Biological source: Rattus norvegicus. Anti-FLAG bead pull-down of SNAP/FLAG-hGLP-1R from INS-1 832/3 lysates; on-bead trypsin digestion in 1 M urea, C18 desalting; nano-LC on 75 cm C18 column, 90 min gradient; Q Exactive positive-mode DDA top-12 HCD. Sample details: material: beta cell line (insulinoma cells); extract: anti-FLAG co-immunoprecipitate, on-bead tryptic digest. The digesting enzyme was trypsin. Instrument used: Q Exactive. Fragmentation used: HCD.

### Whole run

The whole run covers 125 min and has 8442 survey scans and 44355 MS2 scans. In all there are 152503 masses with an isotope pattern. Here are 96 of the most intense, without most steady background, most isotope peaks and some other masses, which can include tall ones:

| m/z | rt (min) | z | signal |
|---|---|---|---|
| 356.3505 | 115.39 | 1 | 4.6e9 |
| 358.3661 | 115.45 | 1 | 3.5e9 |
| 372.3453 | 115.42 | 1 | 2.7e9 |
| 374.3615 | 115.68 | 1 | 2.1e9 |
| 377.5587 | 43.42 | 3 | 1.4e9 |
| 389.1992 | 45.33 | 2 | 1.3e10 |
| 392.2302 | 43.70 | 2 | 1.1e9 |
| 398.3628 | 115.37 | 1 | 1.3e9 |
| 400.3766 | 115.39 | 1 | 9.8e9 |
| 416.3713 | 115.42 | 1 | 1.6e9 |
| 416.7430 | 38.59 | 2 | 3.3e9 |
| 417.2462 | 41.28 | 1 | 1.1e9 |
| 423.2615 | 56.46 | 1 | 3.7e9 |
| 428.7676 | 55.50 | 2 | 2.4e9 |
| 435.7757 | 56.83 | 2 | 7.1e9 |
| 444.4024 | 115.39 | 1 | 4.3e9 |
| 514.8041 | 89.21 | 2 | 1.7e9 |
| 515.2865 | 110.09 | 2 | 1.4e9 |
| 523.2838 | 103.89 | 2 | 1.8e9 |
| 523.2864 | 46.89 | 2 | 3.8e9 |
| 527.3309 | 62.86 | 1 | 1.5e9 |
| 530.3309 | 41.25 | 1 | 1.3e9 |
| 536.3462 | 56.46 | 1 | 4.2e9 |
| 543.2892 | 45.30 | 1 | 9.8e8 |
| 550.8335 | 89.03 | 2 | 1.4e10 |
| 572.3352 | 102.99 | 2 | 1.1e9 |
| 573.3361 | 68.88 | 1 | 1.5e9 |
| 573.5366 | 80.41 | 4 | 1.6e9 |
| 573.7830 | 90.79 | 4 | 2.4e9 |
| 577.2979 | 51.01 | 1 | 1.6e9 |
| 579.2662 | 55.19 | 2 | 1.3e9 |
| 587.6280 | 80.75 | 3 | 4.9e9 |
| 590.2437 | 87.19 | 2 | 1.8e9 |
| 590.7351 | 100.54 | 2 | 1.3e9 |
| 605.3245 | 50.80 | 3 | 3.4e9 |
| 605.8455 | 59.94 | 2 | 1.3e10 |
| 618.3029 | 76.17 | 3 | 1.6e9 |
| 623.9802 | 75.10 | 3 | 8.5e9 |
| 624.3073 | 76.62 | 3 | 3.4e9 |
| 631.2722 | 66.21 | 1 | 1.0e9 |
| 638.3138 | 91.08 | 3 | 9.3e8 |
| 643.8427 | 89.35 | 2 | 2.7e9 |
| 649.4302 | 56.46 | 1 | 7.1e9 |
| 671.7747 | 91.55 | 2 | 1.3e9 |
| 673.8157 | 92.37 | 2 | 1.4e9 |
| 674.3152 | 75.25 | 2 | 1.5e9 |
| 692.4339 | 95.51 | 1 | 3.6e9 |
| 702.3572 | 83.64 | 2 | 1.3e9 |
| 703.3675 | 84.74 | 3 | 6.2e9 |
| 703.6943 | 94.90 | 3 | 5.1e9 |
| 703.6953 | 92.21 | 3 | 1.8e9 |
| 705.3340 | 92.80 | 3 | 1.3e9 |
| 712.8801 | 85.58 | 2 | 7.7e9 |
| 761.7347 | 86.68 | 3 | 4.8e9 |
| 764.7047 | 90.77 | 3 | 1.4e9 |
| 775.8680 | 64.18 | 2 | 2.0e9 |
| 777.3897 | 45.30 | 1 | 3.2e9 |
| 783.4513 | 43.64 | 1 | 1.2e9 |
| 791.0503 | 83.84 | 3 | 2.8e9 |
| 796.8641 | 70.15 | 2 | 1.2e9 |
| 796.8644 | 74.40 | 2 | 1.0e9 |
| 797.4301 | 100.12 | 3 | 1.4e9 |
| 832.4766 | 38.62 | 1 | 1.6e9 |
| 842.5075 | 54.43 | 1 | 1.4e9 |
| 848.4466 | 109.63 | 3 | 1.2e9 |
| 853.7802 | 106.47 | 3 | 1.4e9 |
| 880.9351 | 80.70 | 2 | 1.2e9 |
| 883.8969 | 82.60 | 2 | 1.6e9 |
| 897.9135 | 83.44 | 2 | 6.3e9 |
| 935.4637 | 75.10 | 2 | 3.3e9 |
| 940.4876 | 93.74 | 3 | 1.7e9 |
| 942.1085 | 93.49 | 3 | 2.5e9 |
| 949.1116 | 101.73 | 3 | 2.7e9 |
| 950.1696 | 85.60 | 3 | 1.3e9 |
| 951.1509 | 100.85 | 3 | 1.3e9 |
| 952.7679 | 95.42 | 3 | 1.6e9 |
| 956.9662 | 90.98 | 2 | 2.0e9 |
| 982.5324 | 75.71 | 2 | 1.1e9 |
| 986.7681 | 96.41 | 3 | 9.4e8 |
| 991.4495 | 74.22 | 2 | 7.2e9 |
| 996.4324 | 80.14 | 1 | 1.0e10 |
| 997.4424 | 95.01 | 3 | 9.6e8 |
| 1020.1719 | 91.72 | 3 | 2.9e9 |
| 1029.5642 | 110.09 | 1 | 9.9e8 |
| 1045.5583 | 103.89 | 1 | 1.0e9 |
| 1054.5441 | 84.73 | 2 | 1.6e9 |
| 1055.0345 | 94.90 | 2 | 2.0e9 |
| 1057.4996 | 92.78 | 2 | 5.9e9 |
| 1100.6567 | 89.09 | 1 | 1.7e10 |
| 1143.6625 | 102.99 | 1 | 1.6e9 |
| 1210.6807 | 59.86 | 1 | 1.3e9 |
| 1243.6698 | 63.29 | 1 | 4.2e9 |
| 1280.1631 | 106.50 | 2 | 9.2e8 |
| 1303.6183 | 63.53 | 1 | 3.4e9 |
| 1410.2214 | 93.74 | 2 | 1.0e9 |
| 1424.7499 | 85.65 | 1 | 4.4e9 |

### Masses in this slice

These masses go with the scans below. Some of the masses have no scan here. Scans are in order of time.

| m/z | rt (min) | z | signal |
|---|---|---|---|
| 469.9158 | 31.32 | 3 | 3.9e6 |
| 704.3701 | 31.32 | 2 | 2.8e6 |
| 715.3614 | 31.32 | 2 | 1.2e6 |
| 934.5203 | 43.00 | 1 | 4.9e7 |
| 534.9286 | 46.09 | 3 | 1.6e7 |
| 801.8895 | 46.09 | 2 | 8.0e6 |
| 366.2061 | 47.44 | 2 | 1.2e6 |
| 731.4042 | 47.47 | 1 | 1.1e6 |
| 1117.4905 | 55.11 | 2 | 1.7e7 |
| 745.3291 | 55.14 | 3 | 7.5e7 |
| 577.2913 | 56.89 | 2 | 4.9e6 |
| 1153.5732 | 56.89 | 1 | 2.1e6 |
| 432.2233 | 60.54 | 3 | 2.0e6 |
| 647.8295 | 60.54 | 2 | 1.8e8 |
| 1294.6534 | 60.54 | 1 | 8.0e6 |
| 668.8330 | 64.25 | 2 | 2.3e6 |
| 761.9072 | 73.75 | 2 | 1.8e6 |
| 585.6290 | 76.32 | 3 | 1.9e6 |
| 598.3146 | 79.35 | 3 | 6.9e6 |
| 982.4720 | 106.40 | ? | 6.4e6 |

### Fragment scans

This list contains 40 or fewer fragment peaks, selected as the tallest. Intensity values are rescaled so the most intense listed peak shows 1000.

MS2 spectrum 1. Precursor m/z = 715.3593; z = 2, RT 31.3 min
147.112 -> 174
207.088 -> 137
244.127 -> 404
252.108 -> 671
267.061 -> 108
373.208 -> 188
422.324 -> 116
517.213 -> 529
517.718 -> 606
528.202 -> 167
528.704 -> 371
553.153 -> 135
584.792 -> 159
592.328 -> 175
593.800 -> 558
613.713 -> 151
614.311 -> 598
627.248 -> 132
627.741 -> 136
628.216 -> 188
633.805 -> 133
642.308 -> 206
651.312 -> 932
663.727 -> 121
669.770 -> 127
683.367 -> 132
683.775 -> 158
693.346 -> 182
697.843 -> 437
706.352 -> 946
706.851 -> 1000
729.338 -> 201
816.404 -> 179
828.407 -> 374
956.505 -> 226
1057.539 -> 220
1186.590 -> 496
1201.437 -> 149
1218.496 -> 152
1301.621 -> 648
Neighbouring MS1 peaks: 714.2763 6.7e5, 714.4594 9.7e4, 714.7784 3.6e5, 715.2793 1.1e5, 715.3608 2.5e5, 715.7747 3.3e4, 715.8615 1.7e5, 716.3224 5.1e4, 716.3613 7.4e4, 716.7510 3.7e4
ID: KDETKVDGVSTTK, carrying a sodium ion in place of a proton (+21.982 Da) at an undetermined site (confidence 90%)
Fragment assignments: y1+ (147.112) | b2+ (244.127) | y11-H2O++ (584.792) | y6+ (592.328) | y11++ (593.800) | b12++ (642.308) | y12++ (651.312) | b6-H2O+ (683.367) | prec-H2O++ (706.352) | prec-NH3++ (706.851) | y7+ (729.338) | y8+ (828.407) | y9+ (956.505) | y10+ (1057.539) | y11+ (1186.590) | y12+ (1301.621)

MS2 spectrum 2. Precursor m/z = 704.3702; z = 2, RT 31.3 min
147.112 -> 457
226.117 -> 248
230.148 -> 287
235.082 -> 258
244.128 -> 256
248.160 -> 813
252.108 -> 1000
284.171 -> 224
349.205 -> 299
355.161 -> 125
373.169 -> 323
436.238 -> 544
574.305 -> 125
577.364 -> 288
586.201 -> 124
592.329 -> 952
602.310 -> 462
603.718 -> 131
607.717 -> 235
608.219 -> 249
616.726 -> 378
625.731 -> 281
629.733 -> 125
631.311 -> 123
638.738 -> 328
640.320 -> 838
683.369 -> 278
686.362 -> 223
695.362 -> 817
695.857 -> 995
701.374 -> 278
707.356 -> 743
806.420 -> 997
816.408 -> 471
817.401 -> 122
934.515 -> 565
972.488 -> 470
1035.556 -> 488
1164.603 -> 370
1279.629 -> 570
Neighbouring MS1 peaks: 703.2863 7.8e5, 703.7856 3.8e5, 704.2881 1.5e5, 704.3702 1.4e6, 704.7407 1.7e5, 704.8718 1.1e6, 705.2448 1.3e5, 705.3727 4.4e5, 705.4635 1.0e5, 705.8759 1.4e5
Against scan 1, this peptide measures about 21.98 Da lighter. Shared peaks include scan 1's b2+, y1+ and y6+. Moved by the same mass, divided by the ion's charge: that scan's b12++ to 631.311, y7+ to 707.356, y8+ to 806.420, y9+ to 934.515, y10+ to 1035.556.
ID: KDETKVDGVSTTK (confidence 99%)
Fragment assignments: y1+ (147.112) | b2-H2O+ (226.117) | y2-H2O+ (230.148) | b2+ (244.128) | y2+ (248.160) | y3+ (349.205) | b3-H2O+ (355.161) | b3+ (373.169) | y4+ (436.238) | y6+ (592.329) | b5+ (602.310) | b12++ (631.311) | y12++ (640.320) | b6-H2O+ (683.369) | prec-H2O++ (695.362) | prec-NH3++ (695.857) | b6+ (701.374) | y7+ (707.356) | y8+ (806.420) | b7+ (816.408) | y9+ (934.515) | b9+ (972.488) | y10+ (1035.556) | y11+ (1164.603) | y12+ (1279.629)

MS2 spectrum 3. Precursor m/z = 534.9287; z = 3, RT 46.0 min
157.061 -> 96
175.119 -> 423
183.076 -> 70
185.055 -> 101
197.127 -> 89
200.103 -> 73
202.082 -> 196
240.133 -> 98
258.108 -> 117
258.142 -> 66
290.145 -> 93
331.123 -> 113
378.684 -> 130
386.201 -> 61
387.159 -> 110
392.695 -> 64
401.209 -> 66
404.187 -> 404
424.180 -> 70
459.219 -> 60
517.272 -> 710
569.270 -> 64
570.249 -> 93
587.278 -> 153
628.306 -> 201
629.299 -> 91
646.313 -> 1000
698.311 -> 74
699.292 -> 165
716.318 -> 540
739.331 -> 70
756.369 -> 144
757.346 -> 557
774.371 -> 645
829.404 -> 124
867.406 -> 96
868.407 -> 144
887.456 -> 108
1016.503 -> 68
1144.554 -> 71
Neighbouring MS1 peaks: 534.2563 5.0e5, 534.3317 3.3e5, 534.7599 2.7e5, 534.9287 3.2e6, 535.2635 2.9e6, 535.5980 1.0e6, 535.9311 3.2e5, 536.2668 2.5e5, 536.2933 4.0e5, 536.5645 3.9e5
ID: SNEKQELQELNDR (confidence 99%)
Fragment assignments: y1+ (175.119) | b2-NH3+ (185.055) | b2+ (202.082) | internal EK-H2O (240.133) | internal QE (258.108) | internal EK (258.142) | y2+ (290.145) | b3+ (331.123) | y6-H2O++ (378.684) | internal EKQ (386.201) | y3-NH3+ (387.159) | y3+ (404.187) | b4+ (459.219) | y4+ (517.272) | b5-H2O+ (569.270) | b5-NH3+ (570.249) | b5+ (587.278) | y5-H2O+ (628.306) | y5+ (646.313) | b6-H2O+ (698.311) | b6-NH3+ (699.292) | b6+ (716.318) | y6-NH3+ (757.346) | y6+ (774.371) | b7+ (829.404) | y7+ (887.456) | y8+ (1016.503) | y9+ (1144.554)

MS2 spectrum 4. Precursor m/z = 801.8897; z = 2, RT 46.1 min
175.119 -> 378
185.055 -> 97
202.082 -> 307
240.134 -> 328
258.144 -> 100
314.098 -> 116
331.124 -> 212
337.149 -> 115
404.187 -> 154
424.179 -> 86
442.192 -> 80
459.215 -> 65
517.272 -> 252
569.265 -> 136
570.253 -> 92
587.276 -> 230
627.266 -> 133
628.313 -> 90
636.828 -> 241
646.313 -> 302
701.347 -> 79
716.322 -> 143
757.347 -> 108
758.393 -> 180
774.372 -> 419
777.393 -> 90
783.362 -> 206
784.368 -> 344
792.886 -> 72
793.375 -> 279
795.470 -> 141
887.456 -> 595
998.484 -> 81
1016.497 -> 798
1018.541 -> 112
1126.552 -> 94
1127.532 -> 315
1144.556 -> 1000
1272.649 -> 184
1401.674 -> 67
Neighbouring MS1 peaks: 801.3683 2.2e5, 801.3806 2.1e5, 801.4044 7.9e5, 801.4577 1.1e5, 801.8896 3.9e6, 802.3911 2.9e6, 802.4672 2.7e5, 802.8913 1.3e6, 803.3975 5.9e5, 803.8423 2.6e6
Same neutral mass as scan 3, at another charge and at about the same time. The peaks in common include scan 3's y1+, y3+, y4+, y5+, y6+, y7+, y8+ and y9+.
ID: SNEKQELQELNDR (confidence 99%)
Fragment assignments: y1+ (175.119) | b2-NH3+ (185.055) | b2+ (202.082) | internal EK-H2O (240.134) | internal EK (258.144) | b3-NH3+ (314.098) | b3+ (331.124) | y3+ (404.187) | b4-NH3+ (442.192) | b4+ (459.215) | y4+ (517.272) | b5-H2O+ (569.265) | b5-NH3+ (570.253) | b5+ (587.276) | y10++ (636.828) | y5+ (646.313) | y11++ (701.347) | b6+ (716.322) | y6-NH3+ (757.347) | y6+ (774.372) | prec-H2O++ (792.886) | prec-NH3++ (793.375) | y7+ (887.456) | y8-H2O+ (998.484) | y8+ (1016.497) | y9-H2O+ (1126.552) | y9-NH3+ (1127.532) | y9+ (1144.556) | y10+ (1272.649)

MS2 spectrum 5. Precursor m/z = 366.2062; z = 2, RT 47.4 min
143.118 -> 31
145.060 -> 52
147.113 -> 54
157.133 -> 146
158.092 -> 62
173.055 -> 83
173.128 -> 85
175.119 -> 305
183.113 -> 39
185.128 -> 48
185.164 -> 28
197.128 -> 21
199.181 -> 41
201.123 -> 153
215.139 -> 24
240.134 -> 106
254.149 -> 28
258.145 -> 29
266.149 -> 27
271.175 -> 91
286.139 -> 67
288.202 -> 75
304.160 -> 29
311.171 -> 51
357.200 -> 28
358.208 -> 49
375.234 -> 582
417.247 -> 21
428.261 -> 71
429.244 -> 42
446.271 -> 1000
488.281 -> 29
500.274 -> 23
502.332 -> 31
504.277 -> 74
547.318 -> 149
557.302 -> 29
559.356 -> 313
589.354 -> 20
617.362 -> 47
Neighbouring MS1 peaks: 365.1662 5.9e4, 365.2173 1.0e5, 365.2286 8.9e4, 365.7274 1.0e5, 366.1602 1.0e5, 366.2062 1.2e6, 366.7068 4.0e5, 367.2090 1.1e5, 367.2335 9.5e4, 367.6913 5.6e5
ID: GDLASIR (confidence 99%)
Fragment assignments: a2+ (145.060) | internal LA-CO (157.133) | y1-NH3+ (158.092) | b2+ (173.055) | internal SI-CO (173.128) | y1+ (175.119) | internal SI-H2O (183.113) | internal LA (185.128) | internal SI (201.123) | a3+ (258.145) | y2-NH3+ (271.175) | b3+ (286.139) | y2+ (288.202) | prec-H2O++ (357.200) | y3-NH3+ (358.208) | y3+ (375.234) | y4-H2O+ (428.261) | y4-NH3+ (429.244) | y4+ (446.271) | y5+ (559.356)

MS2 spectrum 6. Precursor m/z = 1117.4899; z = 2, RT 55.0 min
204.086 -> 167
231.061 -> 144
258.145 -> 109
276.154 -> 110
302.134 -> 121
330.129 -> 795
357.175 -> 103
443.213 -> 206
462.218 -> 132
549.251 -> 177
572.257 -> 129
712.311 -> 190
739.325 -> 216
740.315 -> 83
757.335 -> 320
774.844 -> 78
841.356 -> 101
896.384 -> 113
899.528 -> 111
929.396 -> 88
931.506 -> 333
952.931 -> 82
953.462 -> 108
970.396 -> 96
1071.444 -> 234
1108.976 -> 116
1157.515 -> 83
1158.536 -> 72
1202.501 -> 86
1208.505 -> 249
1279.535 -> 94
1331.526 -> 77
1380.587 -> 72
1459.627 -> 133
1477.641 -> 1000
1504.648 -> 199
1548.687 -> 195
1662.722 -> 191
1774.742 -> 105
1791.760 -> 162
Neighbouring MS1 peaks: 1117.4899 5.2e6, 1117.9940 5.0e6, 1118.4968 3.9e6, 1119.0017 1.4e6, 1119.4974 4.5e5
ID: DDVIENAPTAHTEEYSGEEK (confidence 99%)
Fragment assignments: b2+ (231.061) | y2-H2O+ (258.145) | y2+ (276.154) | a3+ (302.134) | b3+ (330.129) | internal IEN (357.175) | b4+ (443.213) | y4+ (462.218) | y5+ (549.251) | b5+ (572.257) | y6+ (712.311) | y13++ (739.325) | b7-NH3+ (740.315) | b7+ (757.335) | y14++ (774.844) | y7+ (841.356) | y16++ (896.384) | y17++ (952.931) | y8+ (970.396) | y9+ (1071.444) | prec-NH3++ (1108.976) | y10+ (1208.505) | y11+ (1279.535) | y12+ (1380.587) | y13-H2O+ (1459.627) | y13+ (1477.641) | b14-H2O+ (1504.648) | y14+ (1548.687) | y15+ (1662.722) | y16-NH3+ (1774.742) | y16+ (1791.760)

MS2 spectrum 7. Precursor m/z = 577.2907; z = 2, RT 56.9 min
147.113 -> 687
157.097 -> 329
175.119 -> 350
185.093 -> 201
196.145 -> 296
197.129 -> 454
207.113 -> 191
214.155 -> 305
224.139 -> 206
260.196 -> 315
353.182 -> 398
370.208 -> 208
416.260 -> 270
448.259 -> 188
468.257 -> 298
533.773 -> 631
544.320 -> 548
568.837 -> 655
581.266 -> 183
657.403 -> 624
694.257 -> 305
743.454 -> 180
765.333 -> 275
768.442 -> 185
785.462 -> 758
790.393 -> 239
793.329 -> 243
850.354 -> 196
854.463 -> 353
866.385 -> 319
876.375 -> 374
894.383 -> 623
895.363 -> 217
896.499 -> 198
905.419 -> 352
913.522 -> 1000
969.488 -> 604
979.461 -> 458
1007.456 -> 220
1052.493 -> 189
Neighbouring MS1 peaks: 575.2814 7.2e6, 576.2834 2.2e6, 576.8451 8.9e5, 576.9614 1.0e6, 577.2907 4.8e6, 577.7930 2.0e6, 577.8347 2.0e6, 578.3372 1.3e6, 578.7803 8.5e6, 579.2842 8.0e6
ID: SPDSDVAVTLK and a sodium ion in place of a proton (+21.982 Da), position not fixed by the fragments (confidence 90%)
Fragment assignments: y1+ (147.113) | a2+ (157.097) | b2+ (185.093) | y2+ (260.196) | y10++ (533.773) | b7+ (694.257) | b8+ (793.329) | y8+ (854.463) | a9+ (866.385) | b9-H2O+ (876.375) | b9+ (894.383) | y9+ (969.488) | b10+ (1007.456)

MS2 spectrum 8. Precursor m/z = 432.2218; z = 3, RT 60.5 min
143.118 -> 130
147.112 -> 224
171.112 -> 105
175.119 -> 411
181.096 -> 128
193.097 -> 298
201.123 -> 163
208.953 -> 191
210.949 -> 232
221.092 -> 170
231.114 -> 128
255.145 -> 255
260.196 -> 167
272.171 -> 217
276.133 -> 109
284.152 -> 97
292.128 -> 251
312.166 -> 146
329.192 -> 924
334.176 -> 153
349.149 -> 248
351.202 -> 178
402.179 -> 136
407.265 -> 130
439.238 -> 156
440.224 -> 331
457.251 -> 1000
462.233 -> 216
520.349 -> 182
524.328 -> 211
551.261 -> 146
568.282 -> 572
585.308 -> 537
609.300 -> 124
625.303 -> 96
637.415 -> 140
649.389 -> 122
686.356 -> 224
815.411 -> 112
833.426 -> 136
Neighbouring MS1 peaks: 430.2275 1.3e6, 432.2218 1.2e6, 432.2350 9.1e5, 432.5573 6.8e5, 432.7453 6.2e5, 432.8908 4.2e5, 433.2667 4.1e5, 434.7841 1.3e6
ID: LGYQFTQQGPR (confidence 99%)
Fragment assignments: a2+ (143.118) | b2+ (171.112) | y1+ (175.119) | internal GY-CO (193.097) | internal GY (221.092) | y2-NH3+ (255.145) | y2+ (272.171) | internal QF (276.133) | internal YQ (292.128) | y3-NH3+ (312.166) | y3+ (329.192) | b3+ (334.176) | internal GYQ (349.149) | y4-H2O+ (439.238) | y4-NH3+ (440.224) | y4+ (457.251) | b4+ (462.233) | y5-NH3+ (568.282) | y5+ (585.308) | b5+ (609.300) | y6+ (686.356) | y7-H2O+ (815.411) | y7+ (833.426)

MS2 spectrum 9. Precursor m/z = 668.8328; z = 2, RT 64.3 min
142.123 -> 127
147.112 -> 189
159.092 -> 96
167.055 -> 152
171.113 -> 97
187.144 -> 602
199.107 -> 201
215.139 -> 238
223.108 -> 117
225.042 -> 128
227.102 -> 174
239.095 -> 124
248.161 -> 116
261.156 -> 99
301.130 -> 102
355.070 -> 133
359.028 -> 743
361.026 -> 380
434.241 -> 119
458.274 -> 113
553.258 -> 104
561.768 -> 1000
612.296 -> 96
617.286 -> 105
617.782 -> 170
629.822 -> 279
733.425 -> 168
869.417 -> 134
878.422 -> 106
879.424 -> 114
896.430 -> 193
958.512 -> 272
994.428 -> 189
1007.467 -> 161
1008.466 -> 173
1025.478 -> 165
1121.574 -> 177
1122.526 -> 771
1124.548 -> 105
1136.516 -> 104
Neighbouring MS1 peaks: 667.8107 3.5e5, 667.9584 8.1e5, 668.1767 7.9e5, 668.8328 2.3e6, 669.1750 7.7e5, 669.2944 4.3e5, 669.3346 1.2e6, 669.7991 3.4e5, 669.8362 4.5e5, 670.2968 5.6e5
ID: LTPEEEEILNK with a sodium ion in place of a proton (+21.982 Da); the site is not settled (confidence 90%)
Fragment assignments: y1+ (147.112) | internal TP-CO (171.113) | a2+ (187.144) | internal TP (199.107) | b2+ (215.139) | internal PE (227.102) | y2+ (261.156) | y9-NH3++ (553.258) | y9++ (561.768) | y10++ (612.296) | y7-H2O+ (878.422) | y7-H2O+ 13C (879.424) | y7+ (896.430) | y8-H2O+ (1007.467) | y8-H2O+ 13C (1008.466) | y8+ (1025.478) | y9+ (1122.526)

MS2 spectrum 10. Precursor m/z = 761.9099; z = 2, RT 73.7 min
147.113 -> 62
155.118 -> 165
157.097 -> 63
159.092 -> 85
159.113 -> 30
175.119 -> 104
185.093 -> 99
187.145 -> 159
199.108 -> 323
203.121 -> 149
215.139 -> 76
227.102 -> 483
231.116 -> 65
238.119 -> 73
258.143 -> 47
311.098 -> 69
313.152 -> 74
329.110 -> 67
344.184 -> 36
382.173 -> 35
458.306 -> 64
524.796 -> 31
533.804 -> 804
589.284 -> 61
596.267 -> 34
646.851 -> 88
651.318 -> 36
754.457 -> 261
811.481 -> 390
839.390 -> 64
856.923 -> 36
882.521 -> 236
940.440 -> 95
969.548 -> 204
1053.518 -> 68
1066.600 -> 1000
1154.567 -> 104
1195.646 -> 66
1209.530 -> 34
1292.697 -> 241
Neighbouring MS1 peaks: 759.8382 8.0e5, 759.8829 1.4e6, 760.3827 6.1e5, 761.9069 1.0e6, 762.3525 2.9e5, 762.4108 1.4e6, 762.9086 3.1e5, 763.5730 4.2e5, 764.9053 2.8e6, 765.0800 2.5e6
ID: VMPEPSAGPAQGLLR (confidence 99%)
Fragment assignments: internal PS-CO (157.097) | y1+ (175.119) | internal PS (185.093) | internal PE-CO (199.108) | a2+ (203.121) | internal PE (227.102) | b2+ (231.116) | internal PSAG (313.152) | y4+ (458.306) | y11-H2O++ (524.796) | y11++ (533.804) | y13++ (646.851) | y7+ (754.457) | y8+ (811.481) | y9+ (882.521) | y10+ (969.548) | y11+ (1066.600) | y12+ (1195.646) | y13+ (1292.697)

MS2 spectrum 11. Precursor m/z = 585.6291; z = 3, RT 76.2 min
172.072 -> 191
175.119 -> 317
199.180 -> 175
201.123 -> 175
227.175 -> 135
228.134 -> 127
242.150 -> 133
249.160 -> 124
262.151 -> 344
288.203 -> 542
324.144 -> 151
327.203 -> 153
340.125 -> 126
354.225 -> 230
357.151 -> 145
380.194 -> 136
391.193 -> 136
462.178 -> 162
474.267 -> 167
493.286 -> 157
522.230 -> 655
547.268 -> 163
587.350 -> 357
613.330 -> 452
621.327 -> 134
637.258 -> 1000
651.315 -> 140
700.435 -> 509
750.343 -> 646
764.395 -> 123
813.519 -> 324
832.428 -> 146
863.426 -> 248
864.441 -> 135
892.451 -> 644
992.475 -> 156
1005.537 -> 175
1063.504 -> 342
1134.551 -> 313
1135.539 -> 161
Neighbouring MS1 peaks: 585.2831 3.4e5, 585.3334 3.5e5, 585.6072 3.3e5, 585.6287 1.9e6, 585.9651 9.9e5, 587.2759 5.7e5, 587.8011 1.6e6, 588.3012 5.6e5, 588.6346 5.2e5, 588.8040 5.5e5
ID: IQELHAAEILDMESR (confidence 99%)
Fragment assignments: y1+ (175.119) | internal IL-CO (199.180) | internal IL (227.175) | b2+ (242.150) | y2+ (262.151) | internal ELH (380.194) | y3+ (391.193) | y4+ (522.230) | b5+ (621.327) | y5+ (637.258) | y6+ (750.343) | y7+ (863.426) | b8+ (892.451) | y8+ (992.475) | b9+ (1005.537) | y9+ (1063.504) | y10+ (1134.551)

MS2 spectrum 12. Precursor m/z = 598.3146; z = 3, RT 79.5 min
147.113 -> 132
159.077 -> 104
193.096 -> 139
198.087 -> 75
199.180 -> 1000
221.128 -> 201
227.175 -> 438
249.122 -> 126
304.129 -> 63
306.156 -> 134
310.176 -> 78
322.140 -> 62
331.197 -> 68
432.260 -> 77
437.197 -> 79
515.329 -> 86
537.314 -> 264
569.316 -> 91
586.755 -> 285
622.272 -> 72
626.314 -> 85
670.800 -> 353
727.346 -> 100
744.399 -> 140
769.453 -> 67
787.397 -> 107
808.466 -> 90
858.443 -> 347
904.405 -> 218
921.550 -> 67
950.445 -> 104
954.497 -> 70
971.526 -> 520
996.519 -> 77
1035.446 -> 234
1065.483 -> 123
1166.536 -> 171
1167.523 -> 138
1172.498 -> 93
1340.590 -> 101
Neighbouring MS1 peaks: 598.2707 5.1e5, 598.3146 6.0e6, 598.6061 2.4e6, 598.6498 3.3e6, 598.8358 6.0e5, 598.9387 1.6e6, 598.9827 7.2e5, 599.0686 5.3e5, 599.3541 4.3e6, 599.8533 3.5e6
ID: LILLPAHMYDTTNYK (confidence 99%)
Fragment assignments: y1+ (147.113) | a2+ (199.180) | b2+ (227.175) | internal PAH (306.156) | y2+ (310.176) | internal PAHM (437.197) | y9++ (586.755) | y10++ (622.272) | y5+ (626.314) | y11++ (670.800) | y12++ (727.346) | y7+ (904.405) | y8+ (1035.446) | y9+ (1172.498) | y11+ (1340.590)

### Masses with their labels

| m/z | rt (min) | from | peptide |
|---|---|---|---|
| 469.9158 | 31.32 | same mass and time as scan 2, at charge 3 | KDETKVDGVSTTK |
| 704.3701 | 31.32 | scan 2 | KDETKVDGVSTTK |
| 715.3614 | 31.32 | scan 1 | KDETKVDGVSTTK with a sodium ion in place of a proton (+21.982 Da) (unlocalised) |
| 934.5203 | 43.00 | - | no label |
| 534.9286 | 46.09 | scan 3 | SNEKQELQELNDR |
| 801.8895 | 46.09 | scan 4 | SNEKQELQELNDR |
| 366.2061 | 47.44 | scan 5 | GDLASIR |
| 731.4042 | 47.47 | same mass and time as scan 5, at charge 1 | GDLASIR |
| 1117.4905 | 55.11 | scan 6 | DDVIENAPTAHTEEYSGEEK |
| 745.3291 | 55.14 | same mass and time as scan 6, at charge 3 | DDVIENAPTAHTEEYSGEEK |
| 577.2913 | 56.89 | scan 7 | SPDSDVAVTLK with a sodium ion in place of a proton (+21.982 Da); the site is not settled |
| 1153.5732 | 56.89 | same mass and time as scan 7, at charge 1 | SPDSDVAVTLK with a sodium ion in place of a proton (+21.982 Da) (unlocalised) |
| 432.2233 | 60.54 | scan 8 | LGYQFTQQGPR |
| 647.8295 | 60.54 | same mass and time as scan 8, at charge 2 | LGYQFTQQGPR |
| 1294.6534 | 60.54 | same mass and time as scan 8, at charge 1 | LGYQFTQQGPR |
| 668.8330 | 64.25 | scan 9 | LTPEEEEILNK with a sodium ion in place of a proton (+21.982 Da); the site is not settled |
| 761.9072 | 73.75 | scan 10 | VMPEPSAGPAQGLLR |
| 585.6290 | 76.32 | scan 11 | IQELHAAEILDMESR |
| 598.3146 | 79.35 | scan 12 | LILLPAHMYDTTNYK |
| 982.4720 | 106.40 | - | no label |